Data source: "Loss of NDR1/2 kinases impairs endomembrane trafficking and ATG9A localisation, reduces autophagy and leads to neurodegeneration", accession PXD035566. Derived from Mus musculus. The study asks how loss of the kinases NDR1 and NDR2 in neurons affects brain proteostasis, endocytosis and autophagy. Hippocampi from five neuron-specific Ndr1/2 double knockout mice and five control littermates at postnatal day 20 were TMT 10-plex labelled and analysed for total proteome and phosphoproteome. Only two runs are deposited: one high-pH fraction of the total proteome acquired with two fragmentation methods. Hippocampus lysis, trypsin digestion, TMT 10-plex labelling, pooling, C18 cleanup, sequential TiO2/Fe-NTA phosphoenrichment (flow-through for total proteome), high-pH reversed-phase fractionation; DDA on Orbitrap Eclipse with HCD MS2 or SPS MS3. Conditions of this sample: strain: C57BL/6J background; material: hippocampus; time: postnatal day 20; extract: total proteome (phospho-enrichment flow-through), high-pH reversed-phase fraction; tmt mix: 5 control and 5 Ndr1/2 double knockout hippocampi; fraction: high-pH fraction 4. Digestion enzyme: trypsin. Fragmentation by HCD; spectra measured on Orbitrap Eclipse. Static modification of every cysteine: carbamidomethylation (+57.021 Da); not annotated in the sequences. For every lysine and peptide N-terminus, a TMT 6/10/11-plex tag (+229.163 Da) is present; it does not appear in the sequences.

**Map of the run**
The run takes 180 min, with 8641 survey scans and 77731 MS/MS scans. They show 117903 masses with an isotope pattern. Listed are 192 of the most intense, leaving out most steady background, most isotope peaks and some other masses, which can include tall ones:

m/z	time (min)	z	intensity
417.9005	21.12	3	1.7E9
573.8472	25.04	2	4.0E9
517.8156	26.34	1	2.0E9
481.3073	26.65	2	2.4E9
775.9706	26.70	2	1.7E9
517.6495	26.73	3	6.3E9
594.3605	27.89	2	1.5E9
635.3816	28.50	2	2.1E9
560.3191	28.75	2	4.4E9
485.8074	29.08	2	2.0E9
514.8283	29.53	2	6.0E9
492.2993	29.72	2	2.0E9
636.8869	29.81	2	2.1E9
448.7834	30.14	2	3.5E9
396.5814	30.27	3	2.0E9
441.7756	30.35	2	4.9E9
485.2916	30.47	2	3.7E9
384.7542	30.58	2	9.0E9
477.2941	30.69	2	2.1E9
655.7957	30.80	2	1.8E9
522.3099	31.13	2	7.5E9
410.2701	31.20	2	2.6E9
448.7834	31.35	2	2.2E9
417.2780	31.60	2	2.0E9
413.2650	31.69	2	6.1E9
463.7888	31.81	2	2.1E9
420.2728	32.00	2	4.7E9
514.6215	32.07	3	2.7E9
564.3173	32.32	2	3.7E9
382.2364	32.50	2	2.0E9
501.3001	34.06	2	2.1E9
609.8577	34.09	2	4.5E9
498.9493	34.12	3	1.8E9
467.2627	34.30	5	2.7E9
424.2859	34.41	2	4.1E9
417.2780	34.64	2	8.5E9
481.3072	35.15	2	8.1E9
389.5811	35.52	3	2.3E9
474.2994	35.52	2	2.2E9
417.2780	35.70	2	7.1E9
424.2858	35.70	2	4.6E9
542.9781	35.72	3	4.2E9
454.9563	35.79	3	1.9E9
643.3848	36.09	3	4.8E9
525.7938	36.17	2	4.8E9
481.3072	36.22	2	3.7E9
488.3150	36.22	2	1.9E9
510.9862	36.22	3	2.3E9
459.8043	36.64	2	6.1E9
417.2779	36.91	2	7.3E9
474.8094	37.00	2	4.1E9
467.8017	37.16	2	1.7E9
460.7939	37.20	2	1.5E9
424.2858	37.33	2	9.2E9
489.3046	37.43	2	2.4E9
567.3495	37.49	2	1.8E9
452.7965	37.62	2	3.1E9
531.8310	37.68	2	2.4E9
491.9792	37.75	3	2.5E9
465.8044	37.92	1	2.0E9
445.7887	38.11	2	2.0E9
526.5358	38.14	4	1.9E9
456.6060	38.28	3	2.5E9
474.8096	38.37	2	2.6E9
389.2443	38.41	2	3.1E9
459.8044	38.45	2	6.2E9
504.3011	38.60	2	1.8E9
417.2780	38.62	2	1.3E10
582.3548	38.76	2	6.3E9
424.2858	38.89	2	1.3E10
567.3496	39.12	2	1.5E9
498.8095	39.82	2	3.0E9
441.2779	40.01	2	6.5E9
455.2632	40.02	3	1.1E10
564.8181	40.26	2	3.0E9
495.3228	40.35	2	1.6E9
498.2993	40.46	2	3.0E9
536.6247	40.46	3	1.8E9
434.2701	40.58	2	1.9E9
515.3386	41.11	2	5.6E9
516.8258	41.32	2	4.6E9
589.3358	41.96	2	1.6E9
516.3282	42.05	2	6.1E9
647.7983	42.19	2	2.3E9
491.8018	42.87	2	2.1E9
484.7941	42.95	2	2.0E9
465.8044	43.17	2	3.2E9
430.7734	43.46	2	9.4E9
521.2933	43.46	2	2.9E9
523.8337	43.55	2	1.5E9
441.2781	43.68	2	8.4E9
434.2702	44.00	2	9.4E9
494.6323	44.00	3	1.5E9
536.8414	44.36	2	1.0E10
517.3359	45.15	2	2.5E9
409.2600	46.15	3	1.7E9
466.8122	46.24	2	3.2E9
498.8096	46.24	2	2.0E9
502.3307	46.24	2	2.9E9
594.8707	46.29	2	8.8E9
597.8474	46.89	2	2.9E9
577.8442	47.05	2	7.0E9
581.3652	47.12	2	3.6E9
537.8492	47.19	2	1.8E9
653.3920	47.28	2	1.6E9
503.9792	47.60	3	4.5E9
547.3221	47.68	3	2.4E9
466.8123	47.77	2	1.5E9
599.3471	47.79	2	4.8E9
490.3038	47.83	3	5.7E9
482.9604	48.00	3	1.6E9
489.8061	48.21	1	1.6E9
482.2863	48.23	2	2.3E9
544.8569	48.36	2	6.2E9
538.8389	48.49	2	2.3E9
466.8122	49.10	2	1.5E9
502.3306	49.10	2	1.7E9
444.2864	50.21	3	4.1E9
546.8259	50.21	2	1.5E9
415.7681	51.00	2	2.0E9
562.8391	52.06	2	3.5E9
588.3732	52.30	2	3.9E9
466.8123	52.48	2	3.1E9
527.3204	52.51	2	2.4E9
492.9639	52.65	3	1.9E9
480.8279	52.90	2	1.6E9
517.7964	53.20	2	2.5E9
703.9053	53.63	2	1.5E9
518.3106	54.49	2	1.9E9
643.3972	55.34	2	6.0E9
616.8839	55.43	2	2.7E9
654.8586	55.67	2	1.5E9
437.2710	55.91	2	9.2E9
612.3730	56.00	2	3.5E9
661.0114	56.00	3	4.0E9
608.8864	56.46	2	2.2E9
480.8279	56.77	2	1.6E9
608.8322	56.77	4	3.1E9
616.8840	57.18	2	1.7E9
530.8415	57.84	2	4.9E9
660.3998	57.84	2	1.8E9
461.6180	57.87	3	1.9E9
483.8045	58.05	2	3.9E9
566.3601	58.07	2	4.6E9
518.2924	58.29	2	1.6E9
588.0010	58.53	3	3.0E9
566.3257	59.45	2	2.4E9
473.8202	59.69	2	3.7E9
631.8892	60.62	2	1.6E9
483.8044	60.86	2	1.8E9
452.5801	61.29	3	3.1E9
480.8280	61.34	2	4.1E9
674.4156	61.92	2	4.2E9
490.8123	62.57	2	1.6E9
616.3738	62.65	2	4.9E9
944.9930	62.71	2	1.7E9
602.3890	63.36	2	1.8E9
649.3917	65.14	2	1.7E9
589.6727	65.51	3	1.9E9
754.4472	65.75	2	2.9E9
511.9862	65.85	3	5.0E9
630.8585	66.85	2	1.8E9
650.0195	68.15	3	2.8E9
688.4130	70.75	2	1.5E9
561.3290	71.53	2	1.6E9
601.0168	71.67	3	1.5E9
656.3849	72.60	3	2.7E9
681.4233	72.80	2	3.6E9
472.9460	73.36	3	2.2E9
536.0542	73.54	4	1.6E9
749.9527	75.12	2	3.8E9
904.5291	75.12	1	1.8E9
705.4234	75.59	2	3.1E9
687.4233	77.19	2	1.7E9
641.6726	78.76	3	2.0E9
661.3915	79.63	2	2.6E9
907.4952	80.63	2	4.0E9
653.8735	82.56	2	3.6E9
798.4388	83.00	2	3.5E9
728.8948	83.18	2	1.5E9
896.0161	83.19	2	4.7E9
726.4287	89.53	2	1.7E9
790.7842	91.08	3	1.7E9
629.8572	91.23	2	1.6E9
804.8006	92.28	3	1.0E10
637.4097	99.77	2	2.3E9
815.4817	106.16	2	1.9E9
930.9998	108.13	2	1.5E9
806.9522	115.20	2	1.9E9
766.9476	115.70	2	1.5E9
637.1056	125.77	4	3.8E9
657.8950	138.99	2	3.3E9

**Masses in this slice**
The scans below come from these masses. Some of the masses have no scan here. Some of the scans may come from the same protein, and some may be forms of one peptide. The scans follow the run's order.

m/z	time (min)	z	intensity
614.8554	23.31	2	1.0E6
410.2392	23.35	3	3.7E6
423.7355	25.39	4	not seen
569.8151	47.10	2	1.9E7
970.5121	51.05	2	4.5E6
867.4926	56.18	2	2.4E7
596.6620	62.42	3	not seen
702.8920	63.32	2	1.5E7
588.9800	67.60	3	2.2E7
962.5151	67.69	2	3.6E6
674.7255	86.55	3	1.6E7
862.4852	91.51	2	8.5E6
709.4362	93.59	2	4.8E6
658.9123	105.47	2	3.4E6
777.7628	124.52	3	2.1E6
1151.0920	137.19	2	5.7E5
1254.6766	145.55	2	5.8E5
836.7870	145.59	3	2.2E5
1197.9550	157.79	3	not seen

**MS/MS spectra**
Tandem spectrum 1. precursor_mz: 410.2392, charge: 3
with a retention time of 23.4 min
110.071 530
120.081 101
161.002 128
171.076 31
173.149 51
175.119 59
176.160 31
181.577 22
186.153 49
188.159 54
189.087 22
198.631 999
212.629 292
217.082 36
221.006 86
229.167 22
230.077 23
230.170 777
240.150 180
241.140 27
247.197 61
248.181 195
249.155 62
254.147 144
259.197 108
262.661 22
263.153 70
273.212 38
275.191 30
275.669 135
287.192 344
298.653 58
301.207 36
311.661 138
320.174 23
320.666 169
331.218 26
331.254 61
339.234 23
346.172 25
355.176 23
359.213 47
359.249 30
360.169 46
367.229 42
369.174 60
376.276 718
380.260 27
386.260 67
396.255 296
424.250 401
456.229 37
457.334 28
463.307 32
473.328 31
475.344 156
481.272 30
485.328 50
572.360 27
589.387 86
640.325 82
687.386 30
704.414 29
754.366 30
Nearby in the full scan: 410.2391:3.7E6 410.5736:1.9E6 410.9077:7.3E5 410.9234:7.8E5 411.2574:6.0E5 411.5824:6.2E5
Best hit: GHTDNVK - 0.99
Protein: WD repeat-containing protein 48 (Wdr48, Q8BH57)
Ion assignments:
| m/z | ion |
|---|---|
| 110.071 | imm H |
| 189.087 | internal TD-CO |
| 212.629 | b2++ |
| 217.082 | internal TD |
| 230.077 | internal DN |
| 230.170 | whole tag |
| 254.147 | b3-H2O++ |
| 259.197 | a1 |
| 263.153 | b3++ |
| 287.192 | b1 |
| 311.661 | b4-H2O++ |
| 320.666 | b4++ |
| 359.249 | y1-NH3 |
| 369.174 | b5-NH3++ |
| 376.276 | y1 |
| 396.255 | a2 |
| 424.250 | b2 |
| 457.334 | y2-H2O |
| 475.344 | y2 |
| 572.360 | y3-NH3 |
| 589.387 | y3 |
| 640.325 | b4 |
| 687.386 | y4-NH3 |
| 704.414 | y4 |
| 754.366 | b5 |

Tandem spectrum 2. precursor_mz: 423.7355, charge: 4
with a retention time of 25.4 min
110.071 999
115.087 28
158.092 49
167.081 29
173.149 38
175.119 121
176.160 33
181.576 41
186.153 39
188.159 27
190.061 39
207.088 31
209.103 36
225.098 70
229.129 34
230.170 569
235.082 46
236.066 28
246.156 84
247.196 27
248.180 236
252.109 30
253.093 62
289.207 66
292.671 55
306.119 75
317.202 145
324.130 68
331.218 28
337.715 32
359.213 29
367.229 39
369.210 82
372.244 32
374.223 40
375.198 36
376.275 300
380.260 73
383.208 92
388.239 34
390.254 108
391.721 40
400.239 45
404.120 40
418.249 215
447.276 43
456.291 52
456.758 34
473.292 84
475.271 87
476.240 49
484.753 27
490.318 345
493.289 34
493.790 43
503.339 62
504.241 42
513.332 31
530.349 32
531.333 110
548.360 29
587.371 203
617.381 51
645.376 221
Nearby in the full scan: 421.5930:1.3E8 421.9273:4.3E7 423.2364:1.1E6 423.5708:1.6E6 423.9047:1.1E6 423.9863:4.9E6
Best hit: STLNHADHPNK - 0.99
Protein: EH domain-binding protein 1 (Ehbp1, Q69ZW3)
Ion assignments:
| m/z | ion |
|---|---|
| 110.071 | imm H |
| 209.103 | internal HA |
| 225.098 | internal DH-CO |
| 230.170 | whole tag |
| 252.109 | internal NH |
| 253.093 | internal DH |
| 289.207 | a1 |
| 317.202 | b1 |
| 324.130 | internal HAD |
| 376.275 | y1 |
| 383.208 | b5-NH3++ |
| 390.254 | a2 |
| 391.721 | b5++ |
| 400.239 | b2-H2O |
| 418.249 | b2 |
| 473.292 | y2-NH3 |
| 476.240 | b7-NH3++ |
| 484.753 | b7++ |
| 490.318 | y2 |
| 503.339 | a3 |
| 531.333 | b3 |
| 587.371 | y3 |
| 617.381 | a4 |
| 645.376 | b4 |

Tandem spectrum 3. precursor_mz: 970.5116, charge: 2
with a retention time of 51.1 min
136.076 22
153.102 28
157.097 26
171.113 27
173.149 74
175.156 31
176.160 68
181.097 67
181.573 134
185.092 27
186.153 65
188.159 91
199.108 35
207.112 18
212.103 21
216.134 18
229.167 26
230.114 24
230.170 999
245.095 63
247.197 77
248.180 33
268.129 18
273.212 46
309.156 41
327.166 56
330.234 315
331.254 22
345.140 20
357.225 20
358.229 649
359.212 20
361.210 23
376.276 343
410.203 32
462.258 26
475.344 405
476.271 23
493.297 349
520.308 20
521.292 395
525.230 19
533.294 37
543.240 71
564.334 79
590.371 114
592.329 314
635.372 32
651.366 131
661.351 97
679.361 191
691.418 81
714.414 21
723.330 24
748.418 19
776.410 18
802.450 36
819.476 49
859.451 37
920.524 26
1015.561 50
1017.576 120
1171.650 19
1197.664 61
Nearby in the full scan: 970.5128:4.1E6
Best hit: QYASPM[Oxidation]PTQTDVK - 0.99
Protein: EH domain-binding protein 1 (Ehbp1, Q69ZW3)
Ion assignments:
| m/z | ion |
|---|---|
| 136.076 | imm Y |
| 157.097 | internal SP-CO |
| 171.113 | internal PT-CO |
| 181.097 | internal PT-H2O |
| 185.092 | internal SP |
| 199.108 | internal PT |
| 212.103 | internal TQ-H2O |
| 230.114 | internal TQ |
| 230.170 | whole tag |
| 245.095 | internal PM[Oxidation] |
| 309.156 | internal PTQ-H2O |
| 327.166 | internal PTQ |
| 330.234 | a1 |
| 345.140 | internal QTD |
| 358.229 | b1 |
| 376.276 | y1 |
| 475.344 | y2 |
| 493.297 | a2 |
| 521.292 | b2 |
| 543.240 | internal PTQTD |
| 564.334 | a3 |
| 590.371 | y3 |
| 592.329 | b3 |
| 651.366 | a4 |
| 661.351 | b4-H2O |
| 679.361 | b4 |
| 691.418 | y4 |
| 748.418 | a5 |
| 776.410 | b5 |
| 802.450 | y5-NH3 |
| 819.476 | y5 |
| 859.451 | b6-CH4SO |
| 920.524 | y6 |
| 1017.576 | y7 |
| 1197.664 | y9-CH4SO |

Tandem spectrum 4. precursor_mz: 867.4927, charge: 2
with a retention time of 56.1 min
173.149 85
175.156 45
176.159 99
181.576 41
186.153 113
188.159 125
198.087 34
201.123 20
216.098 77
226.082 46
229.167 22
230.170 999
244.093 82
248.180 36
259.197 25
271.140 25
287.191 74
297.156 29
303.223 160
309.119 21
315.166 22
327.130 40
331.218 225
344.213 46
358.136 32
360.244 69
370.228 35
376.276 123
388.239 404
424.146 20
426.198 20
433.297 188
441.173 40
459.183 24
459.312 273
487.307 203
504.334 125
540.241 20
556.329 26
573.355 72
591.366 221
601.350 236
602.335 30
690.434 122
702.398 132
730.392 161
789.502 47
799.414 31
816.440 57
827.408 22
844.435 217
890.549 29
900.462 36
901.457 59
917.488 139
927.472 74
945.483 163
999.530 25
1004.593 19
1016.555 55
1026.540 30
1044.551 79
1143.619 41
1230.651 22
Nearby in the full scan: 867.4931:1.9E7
Best hit: TGVNENTVVSAGK - 0.99
Protein: EH domain-binding protein 1 (Ehbp1, Q69ZW3)
Ion assignments:
| m/z | ion |
|---|---|
| 198.087 | internal NT-H2O |
| 201.123 | internal TV |
| 216.098 | internal NT |
| 226.082 | internal NE-H2O |
| 230.170 | whole tag |
| 244.093 | internal NE |
| 271.140 | internal GVN |
| 297.156 | internal NTV-H2O |
| 303.223 | a1 |
| 315.166 | internal NTV |
| 331.218 | b1 |
| 358.136 | internal NEN |
| 360.244 | a2 |
| 370.228 | b2-H2O |
| 376.276 | y1 |
| 388.239 | b2 |
| 433.297 | y2 |
| 459.183 | internal NENT |
| 459.312 | a3 |
| 487.307 | b3 |
| 504.334 | y3 |
| 573.355 | y4-H2O |
| 591.366 | y4 |
| 601.350 | b4 |
| 690.434 | y5 |
| 702.398 | a5 |
| 730.392 | b5 |
| 789.502 | y6 |
| 816.440 | a6 |
| 827.408 | b6-NH3 |
| 844.435 | b6 |
| 890.549 | y7 |
| 917.488 | a7 |
| 927.472 | b7-H2O |
| 945.483 | b7 |
| 1004.593 | y8 |
| 1016.555 | a8 |
| 1026.540 | b8-H2O |
| 1044.551 | b8 |
| 1143.619 | b9 |
| 1230.651 | b10 |

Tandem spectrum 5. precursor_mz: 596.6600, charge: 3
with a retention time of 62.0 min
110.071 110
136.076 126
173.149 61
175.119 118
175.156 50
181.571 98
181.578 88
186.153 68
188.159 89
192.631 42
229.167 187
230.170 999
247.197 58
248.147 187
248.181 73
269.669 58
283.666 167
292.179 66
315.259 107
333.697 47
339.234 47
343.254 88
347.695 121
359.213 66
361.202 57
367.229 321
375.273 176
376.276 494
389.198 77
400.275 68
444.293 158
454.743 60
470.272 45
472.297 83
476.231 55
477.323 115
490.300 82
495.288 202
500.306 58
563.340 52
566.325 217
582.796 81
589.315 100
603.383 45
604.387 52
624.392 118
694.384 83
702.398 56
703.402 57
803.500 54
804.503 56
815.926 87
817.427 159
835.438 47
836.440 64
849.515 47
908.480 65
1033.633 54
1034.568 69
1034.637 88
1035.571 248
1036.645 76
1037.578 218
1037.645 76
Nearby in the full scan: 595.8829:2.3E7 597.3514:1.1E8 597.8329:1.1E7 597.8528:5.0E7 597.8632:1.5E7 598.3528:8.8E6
Best hit: LGYNRDTDFTK - 0.99
Protein: EH domain-binding protein 1 (Ehbp1, Q69ZW3)
Ion assignments:
| m/z | ion |
|---|---|
| 136.076 | imm Y |
| 230.170 | whole tag |
| 315.259 | a1 |
| 343.254 | b1 |
| 376.276 | y1 |
| 400.275 | b2 |
| 477.323 | y2 |
| 563.340 | b3 |
| 582.796 | b8++ |
| 624.392 | y3 |

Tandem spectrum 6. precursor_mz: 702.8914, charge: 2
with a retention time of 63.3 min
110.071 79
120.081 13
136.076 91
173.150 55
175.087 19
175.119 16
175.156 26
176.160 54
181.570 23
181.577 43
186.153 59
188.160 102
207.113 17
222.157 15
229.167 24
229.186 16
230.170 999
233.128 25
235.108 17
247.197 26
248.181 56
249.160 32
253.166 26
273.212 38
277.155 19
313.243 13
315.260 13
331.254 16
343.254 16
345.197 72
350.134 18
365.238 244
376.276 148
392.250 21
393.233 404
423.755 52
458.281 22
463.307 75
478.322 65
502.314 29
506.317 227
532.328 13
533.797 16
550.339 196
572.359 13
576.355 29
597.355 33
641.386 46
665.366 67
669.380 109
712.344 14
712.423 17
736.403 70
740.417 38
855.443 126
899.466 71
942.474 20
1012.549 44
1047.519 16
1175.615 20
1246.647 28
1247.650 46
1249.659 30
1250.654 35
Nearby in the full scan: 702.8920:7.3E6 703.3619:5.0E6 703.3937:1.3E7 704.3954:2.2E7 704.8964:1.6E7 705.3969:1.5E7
Best hit: YLYADSSK - 0.99
Protein: EH domain-binding protein 1 (Ehbp1, Q69ZW3)
Ion assignments:
| m/z | ion |
|---|---|
| 136.076 | imm Y |
| 207.113 | internal YA-CO |
| 230.170 | whole tag |
| 235.108 | internal YA |
| 249.160 | internal LY-CO |
| 277.155 | internal LY |
| 350.134 | internal YAD |
| 365.238 | a1 |
| 376.276 | y1 |
| 393.233 | b1 |
| 463.307 | y2 |
| 478.322 | a2 |
| 506.317 | b2 |
| 532.328 | y3-H2O |
| 550.339 | y3 |
| 641.386 | a3 |
| 665.366 | y4 |
| 669.380 | b3 |
| 712.423 | a4 |
| 736.403 | y5 |
| 740.417 | b4 |
| 855.443 | b5 |
| 899.466 | y6 |
| 942.474 | b6 |
| 1012.549 | y7 |

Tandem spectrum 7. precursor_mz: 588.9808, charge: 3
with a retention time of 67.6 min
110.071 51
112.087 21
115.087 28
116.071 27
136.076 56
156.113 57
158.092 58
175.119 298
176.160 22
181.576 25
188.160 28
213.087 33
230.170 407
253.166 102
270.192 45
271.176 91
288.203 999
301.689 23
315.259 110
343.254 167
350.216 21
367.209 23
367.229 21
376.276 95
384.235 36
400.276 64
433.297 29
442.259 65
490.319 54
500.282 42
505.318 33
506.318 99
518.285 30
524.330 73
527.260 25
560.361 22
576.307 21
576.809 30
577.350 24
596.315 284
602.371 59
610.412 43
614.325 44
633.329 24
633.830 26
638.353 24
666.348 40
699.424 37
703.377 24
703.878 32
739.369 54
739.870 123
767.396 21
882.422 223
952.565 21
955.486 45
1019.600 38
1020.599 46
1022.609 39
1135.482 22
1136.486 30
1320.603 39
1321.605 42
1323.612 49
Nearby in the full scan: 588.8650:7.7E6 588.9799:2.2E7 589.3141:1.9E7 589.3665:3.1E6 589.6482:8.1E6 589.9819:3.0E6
Best hit: IYCTDLRNPDIR - 0.99
Protein: WD repeat-containing protein 48 (Wdr48, Q8BH57)
Ion assignments:
| m/z | ion |
|---|---|
| 112.087 | imm R-NH3 |
| 136.076 | imm Y |
| 158.092 | y1-NH3 |
| 175.119 | y1 |
| 213.087 | internal PD |
| 230.170 | whole tag |
| 270.192 | y2-H2O |
| 271.176 | y2-NH3 |
| 288.203 | y2 |
| 315.259 | a1 |
| 343.254 | b1 |
| 384.235 | internal LRN |
| 442.259 | y7++ |
| 500.282 | y4 |
| 506.318 | b2 |
| 576.307 | b7++ |
| 576.809 | b7++ M+1 |
| 596.315 | y5-H2O |
| 614.325 | y5 |
| 633.329 | b8++ |
| 633.830 | b8++ M+1 |
| 638.353 | a3 |
| 666.348 | b3 |
| 739.369 | b10++ |
| 767.396 | b4 |
| 882.422 | b5 |

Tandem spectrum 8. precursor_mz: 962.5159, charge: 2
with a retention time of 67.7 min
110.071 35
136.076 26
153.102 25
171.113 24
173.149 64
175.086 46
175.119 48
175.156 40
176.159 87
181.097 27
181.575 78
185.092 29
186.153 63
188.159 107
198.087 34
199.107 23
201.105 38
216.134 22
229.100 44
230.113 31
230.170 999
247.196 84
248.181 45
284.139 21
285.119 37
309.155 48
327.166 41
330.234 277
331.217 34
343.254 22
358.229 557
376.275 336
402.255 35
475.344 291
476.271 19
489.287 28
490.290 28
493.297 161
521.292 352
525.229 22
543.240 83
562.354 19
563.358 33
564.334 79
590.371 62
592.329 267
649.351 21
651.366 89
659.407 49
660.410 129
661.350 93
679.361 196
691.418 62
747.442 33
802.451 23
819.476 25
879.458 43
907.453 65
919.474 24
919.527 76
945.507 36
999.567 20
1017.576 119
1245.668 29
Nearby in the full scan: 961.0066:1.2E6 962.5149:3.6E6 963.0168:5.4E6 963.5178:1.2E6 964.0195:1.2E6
Relative to scan 3, the neutral mass is about 15.99 Da lighter. The peaks in common include that scan's b3, b4, y1, y2, y3, y4, y5 and y7.
Best hit: QYASPMPTQTDVK - 0.99
Protein: EH domain-binding protein 1 (Ehbp1, Q69ZW3)
Ion assignments:
| m/z | ion |
|---|---|
| 136.076 | imm Y |
| 171.113 | internal PT-CO |
| 181.097 | internal PT-H2O |
| 185.092 | internal SP |
| 199.107 | internal PT |
| 201.105 | internal PM-CO |
| 229.100 | internal PM |
| 230.113 | internal TQ |
| 230.170 | whole tag |
| 309.155 | internal PTQ-H2O |
| 327.166 | internal PTQ |
| 330.234 | a1 |
| 358.229 | b1 |
| 376.275 | y1 |
| 475.344 | y2 |
| 493.297 | a2 |
| 521.292 | b2 |
| 543.240 | internal PTQTD |
| 564.334 | a3 |
| 590.371 | y3 |
| 592.329 | b3 |
| 651.366 | a4 |
| 661.350 | b4-H2O |
| 679.361 | b4 |
| 691.418 | y4 |
| 802.451 | y5-NH3 |
| 819.476 | y5 |
| 879.458 | a6 |
| 907.453 | b6 |
| 999.567 | y7-H2O |
| 1017.576 | y7 |
| 1245.668 | y9 |

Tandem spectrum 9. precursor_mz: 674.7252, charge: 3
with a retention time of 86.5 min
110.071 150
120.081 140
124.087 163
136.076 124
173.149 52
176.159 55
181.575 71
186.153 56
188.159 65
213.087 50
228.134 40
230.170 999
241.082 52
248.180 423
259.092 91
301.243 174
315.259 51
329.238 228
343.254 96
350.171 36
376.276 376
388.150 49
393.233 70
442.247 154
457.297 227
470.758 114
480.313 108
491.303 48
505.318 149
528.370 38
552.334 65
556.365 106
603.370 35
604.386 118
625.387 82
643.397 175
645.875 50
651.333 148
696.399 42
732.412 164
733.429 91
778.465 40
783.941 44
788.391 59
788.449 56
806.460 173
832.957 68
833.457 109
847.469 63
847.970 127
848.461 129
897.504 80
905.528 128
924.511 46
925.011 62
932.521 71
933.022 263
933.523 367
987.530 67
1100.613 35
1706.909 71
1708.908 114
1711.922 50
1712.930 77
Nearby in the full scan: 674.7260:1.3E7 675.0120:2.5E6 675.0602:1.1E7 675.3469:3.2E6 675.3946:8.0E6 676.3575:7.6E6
Best hit: VQVSYVIRDEVEK - 0.99
Protein: WD repeat-containing protein 48 (Wdr48, Q8BH57)
Ion assignments:
| m/z | ion |
|---|---|
| 136.076 | imm Y |
| 230.170 | whole tag |
| 301.243 | a1 |
| 329.238 | b1 |
| 350.171 | internal VSY |
| 376.276 | y1 |
| 457.297 | b2 |
| 505.318 | y2 |
| 528.370 | a3 |
| 556.365 | b3 |
| 604.386 | y3 |
| 625.387 | b4-H2O |
| 643.397 | b4 |
| 733.429 | y4 |
| 778.465 | a5 |
| 788.449 | b5-H2O |
| 806.460 | b5 |
| 847.469 | y12++ |
| 847.970 | y12++ M+1 |
| 848.461 | y5 |
| 905.528 | b6 |
| 987.530 | y6-NH3 |
| 1100.613 | y7-NH3 |

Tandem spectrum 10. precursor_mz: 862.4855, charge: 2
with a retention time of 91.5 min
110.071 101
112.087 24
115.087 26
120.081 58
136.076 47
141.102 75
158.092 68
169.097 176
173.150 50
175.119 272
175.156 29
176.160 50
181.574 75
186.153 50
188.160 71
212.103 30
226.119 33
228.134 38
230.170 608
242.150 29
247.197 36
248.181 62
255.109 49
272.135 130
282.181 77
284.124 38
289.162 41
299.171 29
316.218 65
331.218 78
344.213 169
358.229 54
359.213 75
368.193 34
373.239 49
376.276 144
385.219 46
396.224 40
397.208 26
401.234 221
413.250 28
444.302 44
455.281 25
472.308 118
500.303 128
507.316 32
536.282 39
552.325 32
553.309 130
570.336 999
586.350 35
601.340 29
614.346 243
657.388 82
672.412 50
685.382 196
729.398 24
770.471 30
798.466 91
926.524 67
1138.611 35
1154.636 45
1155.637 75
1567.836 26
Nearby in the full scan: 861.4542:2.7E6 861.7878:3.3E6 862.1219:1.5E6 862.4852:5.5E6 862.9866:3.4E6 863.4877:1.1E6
Best hit: NGVNALQLDPALNR - 0.99
Protein: WD repeat-containing protein 48 (Wdr48, Q8BH57)
Ion assignments:
| m/z | ion |
|---|---|
| 112.087 | imm R-NH3 |
| 141.102 | internal PA-CO |
| 158.092 | y1-NH3 |
| 169.097 | internal PA |
| 175.119 | y1 |
| 228.134 | internal LN |
| 230.170 | whole tag |
| 242.150 | internal LQ |
| 272.135 | y2-NH3 |
| 282.181 | internal PAL |
| 284.124 | internal DPA |
| 289.162 | y2 |
| 299.171 | internal NAL |
| 316.218 | a1 |
| 344.213 | b1 |
| 373.239 | a2 |
| 385.219 | y3-NH3 |
| 396.224 | internal PALN |
| 397.208 | internal LDPA |
| 401.234 | b2 |
| 472.308 | a3 |
| 500.303 | b3 |
| 553.309 | y5-NH3 |
| 570.336 | y5 |
| 586.350 | a4 |
| 614.346 | b4 |
| 657.388 | a5 |
| 685.382 | b5 |
| 770.471 | a6 |
| 798.466 | b6 |
| 926.524 | b7 |
| 1154.636 | b9 |

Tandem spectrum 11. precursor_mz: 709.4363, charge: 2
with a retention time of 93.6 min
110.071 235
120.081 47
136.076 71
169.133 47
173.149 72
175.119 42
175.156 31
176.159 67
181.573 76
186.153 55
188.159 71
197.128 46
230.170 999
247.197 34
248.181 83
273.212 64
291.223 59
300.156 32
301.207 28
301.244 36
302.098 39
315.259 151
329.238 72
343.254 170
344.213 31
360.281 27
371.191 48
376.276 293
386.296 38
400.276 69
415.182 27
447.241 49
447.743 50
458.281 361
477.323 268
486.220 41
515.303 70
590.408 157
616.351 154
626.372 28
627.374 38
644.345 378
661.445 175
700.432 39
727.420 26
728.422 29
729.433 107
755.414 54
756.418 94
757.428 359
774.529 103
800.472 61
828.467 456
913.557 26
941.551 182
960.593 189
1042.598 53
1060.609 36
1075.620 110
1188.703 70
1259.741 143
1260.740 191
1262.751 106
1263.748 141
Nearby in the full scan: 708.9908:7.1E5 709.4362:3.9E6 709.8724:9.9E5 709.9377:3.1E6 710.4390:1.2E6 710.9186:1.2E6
Best hit: LDGELAITK - 0.99
Protein: EH domain-binding protein 1 (Ehbp1, Q69ZW3)
Ion assignments:
| m/z | ion |
|---|---|
| 230.170 | whole tag |
| 300.156 | internal GEL |
| 302.098 | internal DGE |
| 315.259 | a1 |
| 343.254 | b1 |
| 371.191 | internal GELA |
| 376.276 | y1 |
| 415.182 | internal DGEL |
| 458.281 | b2 |
| 477.323 | y2 |
| 515.303 | b3 |
| 590.408 | y3 |
| 616.351 | a4 |
| 644.345 | b4 |
| 661.445 | y4 |
| 700.432 | precursor-H2O++ |
| 729.433 | a5 |
| 757.428 | b5 |
| 774.529 | y5 |
| 800.472 | a6 |
| 828.467 | b6 |
| 913.557 | a7 |
| 941.551 | b7 |
| 960.593 | y7 |
| 1042.598 | b8 |
| 1075.620 | y8 |

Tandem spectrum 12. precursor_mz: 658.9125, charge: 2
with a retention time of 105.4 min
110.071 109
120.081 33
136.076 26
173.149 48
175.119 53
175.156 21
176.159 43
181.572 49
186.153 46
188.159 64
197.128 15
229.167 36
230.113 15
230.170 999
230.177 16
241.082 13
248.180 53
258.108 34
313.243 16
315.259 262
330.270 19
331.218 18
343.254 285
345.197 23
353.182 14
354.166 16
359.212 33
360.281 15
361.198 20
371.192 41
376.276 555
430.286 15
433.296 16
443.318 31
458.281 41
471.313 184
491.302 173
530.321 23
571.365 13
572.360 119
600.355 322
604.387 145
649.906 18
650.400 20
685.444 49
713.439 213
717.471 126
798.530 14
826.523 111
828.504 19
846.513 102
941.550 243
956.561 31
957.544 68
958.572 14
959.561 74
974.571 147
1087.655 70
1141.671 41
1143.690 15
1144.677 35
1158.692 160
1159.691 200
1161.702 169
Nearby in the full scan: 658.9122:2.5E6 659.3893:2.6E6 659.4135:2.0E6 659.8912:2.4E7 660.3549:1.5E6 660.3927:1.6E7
Best hit: IQELLDK - 0.85; or LQELLDK - 0.15
I/L variants: identical fragment masses.
Protein: Junction-mediating and -regulatory protein (Jmy, Q9QXM1) (or a close relative)
Ion assignments, taking the likeliest candidate:
| m/z | ion |
|---|---|
| 230.113 | internal QE-CO |
| 230.170 | whole tag |
| 258.108 | internal QE |
| 315.259 | a1 |
| 343.254 | b1 |
| 353.182 | internal QEL-H2O |
| 371.192 | internal QEL |
| 376.276 | y1 |
| 443.318 | a2 |
| 471.313 | b2 |
| 491.302 | y2 |
| 572.360 | a3 |
| 600.355 | b3 |
| 604.387 | y3 |
| 649.906 | precursor-H2O++ |
| 650.400 | precursor-NH3++ |
| 685.444 | a4 |
| 713.439 | b4 |
| 717.471 | y4 |
| 798.530 | a5 |
| 826.523 | b5 |
| 828.504 | y5-H2O |
| 846.513 | y5 |
| 941.550 | b6 |
| 956.561 | y6-H2O |
| 957.544 | y6-NH3 |
| 974.571 | y6 |

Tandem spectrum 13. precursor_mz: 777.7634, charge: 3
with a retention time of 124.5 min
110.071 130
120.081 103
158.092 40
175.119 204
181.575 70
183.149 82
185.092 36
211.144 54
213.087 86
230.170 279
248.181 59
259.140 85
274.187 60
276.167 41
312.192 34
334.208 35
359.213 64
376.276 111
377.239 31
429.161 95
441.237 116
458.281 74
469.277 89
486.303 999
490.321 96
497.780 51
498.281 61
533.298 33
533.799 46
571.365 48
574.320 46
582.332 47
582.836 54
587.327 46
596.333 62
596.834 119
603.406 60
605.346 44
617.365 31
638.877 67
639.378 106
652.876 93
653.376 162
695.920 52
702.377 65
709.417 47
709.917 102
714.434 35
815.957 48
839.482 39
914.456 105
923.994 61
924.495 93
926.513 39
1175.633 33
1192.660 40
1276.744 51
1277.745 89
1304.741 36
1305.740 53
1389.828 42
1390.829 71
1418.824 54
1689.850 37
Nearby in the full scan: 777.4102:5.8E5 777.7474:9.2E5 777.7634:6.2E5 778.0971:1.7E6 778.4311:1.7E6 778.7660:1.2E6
Best hit: EVLRESFTLLPDTDPLTR - 0.99
Protein: Junction-mediating and -regulatory protein (Jmy, Q9QXM1)
Ion assignments:
| m/z | ion |
|---|---|
| 120.081 | imm F |
| 158.092 | y1-NH3 |
| 175.119 | y1 |
| 183.149 | internal LP-CO |
| 185.092 | internal PD-CO |
| 211.144 | internal LP |
| 213.087 | internal PD |
| 230.170 | whole tag |
| 259.140 | y2-NH3 |
| 276.167 | y2 |
| 312.192 | internal PLT |
| 359.213 | b1 |
| 429.161 | internal PDTD |
| 458.281 | b2 |
| 469.277 | y4-NH3 |
| 486.303 | y4 |
| 571.365 | b3 |
| 587.327 | b8-H2O++ |
| 596.333 | b8++ |
| 652.876 | b9++ |
| 702.377 | y6 |
| 709.417 | b10++ |
| 839.482 | b5-NH3 |
| 914.456 | y8 |
| 926.513 | b6-NH3 |
| 1276.744 | a9 |
| 1304.741 | b9 |
| 1305.740 | b9 M+1 |

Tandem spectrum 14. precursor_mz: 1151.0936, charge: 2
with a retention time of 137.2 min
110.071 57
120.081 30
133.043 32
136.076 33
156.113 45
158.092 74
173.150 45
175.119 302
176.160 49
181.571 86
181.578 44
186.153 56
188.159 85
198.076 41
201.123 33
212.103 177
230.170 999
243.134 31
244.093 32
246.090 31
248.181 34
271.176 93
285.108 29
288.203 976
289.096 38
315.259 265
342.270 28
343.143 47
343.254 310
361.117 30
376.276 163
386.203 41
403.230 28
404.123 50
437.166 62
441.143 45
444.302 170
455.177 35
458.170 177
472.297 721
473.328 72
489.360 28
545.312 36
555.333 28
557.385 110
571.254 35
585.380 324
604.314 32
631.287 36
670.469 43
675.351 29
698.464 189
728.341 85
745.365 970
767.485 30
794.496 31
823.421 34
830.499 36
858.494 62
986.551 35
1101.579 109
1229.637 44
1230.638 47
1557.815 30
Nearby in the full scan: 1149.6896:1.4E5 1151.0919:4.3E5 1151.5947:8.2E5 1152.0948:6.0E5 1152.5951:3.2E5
Best hit: IELLCQDQVLDPNMDLR - 0.99
Protein: WD repeat-containing protein 48 (Wdr48, Q8BH57)
Ion assignments:
| m/z | ion |
|---|---|
| 133.043 | imm C(cam) |
| 158.092 | y1-NH3 |
| 175.119 | y1 |
| 212.103 | internal PN |
| 230.170 | whole tag |
| 243.134 | internal EL |
| 244.093 | internal QD |
| 246.090 | internal NM |
| 271.176 | y2-NH3 |
| 288.203 | y2 |
| 289.096 | internal CQ |
| 315.259 | a1 |
| 343.143 | internal PNM |
| 343.254 | b1 |
| 361.117 | internal NMD |
| 386.203 | y3-NH3 |
| 403.230 | y3 |
| 404.123 | internal CQD |
| 444.302 | a2 |
| 458.170 | internal DPNM |
| 472.297 | b2 |
| 557.385 | a3 |
| 571.254 | internal PNMDL |
| 585.380 | b3 |
| 631.287 | y5-NH3 |
| 670.469 | a4 |
| 698.464 | b4 |
| 728.341 | y6-NH3 |
| 745.365 | y6 |
| 830.499 | a5 |
| 858.494 | b5 |
| 986.551 | b6 |
| 1101.579 | b7 |
| 1229.637 | b8 |
| 1230.638 | b8 M+1 |

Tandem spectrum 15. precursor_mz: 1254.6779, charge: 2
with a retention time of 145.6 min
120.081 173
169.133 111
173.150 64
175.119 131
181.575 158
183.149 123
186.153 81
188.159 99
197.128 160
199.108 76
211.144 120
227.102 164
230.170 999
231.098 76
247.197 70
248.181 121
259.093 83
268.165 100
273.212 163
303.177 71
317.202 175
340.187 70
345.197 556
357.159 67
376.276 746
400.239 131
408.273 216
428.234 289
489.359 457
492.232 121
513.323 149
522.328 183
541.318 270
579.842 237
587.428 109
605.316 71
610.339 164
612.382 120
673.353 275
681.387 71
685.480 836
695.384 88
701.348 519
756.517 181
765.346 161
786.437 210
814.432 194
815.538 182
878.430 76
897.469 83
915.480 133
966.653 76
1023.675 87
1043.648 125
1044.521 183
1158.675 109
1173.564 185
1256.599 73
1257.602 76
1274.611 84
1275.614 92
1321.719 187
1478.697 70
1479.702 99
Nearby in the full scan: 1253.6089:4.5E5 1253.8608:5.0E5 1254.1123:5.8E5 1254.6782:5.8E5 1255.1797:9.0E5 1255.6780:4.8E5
Best hit: DM[Oxidation]LCITEETFGPLAPVIK - 0.99
Protein: Succinate-semialdehyde dehydrogenase, mitochondrial (Aldh5a1, Q8BWF0)
Ion assignments:
| m/z | ion |
|---|---|
| 120.081 | imm F |
| 230.170 | whole tag |
| 268.165 | internal GPL |
| 317.202 | a1 |
| 345.197 | b1 |
| 376.276 | y1 |
| 428.234 | b2-CH4SO |
| 489.359 | y2 |
| 492.232 | b2 |
| 541.318 | b3-CH4SO |
| 605.316 | b3 |
| 685.480 | y4 |
| 701.348 | b4-CH4SO |
| 756.517 | y5 |
| 765.346 | b4 |
| 814.432 | b5-CH4SO |
| 878.430 | b5 |
| 915.480 | b6-CH4SO |
| 966.653 | y7 |
| 1023.675 | y8 |
| 1044.521 | b7-CH4SO |
| 1173.564 | b8-CH4SO |
| 1274.611 | b9-CH4SO |
| 1275.614 | b9-CH4SO M+1 |
| 1478.697 | b11-CH4SO |
| 1479.702 | b11-CH4SO M+1 |

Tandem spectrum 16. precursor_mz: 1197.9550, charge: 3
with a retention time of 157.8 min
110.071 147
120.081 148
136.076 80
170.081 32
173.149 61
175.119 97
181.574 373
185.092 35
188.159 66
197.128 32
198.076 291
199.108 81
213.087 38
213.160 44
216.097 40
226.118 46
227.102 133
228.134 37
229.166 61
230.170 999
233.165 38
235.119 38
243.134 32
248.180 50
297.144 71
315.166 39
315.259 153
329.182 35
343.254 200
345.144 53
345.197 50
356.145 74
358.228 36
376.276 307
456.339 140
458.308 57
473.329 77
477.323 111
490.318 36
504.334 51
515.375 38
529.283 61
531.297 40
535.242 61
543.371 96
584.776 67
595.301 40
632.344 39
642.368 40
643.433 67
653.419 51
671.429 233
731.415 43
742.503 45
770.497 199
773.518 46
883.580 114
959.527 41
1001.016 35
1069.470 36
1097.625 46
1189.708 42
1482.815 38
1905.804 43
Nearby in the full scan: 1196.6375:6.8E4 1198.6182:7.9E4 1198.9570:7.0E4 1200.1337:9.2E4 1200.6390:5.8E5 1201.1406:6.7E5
Best hit: ILSQVLFTETDDPEEYYESLSELRQK picked at isotope +1 - 0.90
Protein: Junction-mediating and -regulatory protein (Jmy, Q9QXM1)
Ion assignments:
| m/z | ion |
|---|---|
| 120.081 | imm F |
| 136.076 | imm Y |
| 230.170 | whole tag |
| 315.166 | internal SQV |
| 315.259 | a1 |
| 329.182 | internal LSQ |
| 343.254 | b1 |
| 356.145 | internal PEE |
| 376.276 | y1 |
| 456.339 | b2 |
| 504.334 | y2 |
| 515.375 | a3 |
| 543.371 | b3 |
| 643.433 | a4 |
| 653.419 | b4-H2O |
| 671.429 | b4 |
| 742.503 | a5 |
| 770.497 | b5 |
| 773.518 | y4 |
| 883.580 | b6 |
| 1189.708 | y8 |

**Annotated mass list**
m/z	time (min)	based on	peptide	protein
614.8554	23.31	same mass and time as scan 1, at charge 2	GHTDNVK	Wdr48
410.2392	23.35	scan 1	GHTDNVK	Wdr48
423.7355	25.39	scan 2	STLNHADHPNK	Ehbp1
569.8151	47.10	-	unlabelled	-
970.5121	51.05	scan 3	QYASPM[Oxidation]PTQTDVK	Ehbp1
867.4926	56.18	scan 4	TGVNENTVVSAGK	Ehbp1
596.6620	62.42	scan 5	LGYNRDTDFTK	Ehbp1
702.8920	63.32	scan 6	YLYADSSK	Ehbp1
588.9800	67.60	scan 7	IYCTDLRNPDIR	Wdr48
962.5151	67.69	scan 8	QYASPMPTQTDVK	Ehbp1
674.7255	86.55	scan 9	VQVSYVIRDEVEK	Wdr48
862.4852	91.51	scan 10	NGVNALQLDPALNR	Wdr48
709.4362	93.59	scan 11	LDGELAITK	Ehbp1
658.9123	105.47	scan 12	IQELLDK	Jmy (or a close relative)
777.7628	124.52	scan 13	EVLRESFTLLPDTDPLTR	Jmy
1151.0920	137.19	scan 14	IELLCQDQVLDPNMDLR	Wdr48
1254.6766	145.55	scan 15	DM[Oxidation]LCITEETFGPLAPVIK	Aldh5a1
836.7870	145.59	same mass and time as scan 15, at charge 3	DM[Oxidation]LCITEETFGPLAPVIK	Aldh5a1
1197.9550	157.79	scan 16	ILSQVLFTETDDPEEYYESLSELRQK picked at isotope +1	Jmy

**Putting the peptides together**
- Scans 1, 7, 9, 10 and 14: 5 peptides of WD repeat-containing protein 48 (Wdr48, Q8BH57). These scans cover residues 15-27, 31-44, 208-214, 276-287 and 638-654 of its 676 residues.
- Scans 2, 3, 4, 5, 6, 8 and 11: 6 peptides of EH domain-binding protein 1 (Ehbp1, Q69ZW3). These scans cover residues 123-135, 353-360, 421-433, 752-760, 769-779 and 797-807 of its 1231 residues.
- Scans 12, 13 and 16: 3 peptides of Junction-mediating and -regulatory protein (Jmy, Q9QXM1). These scans cover residues 295-320, 333-339 and 936-953 of its 983 residues. 1 of the peptides could also come from a close relative.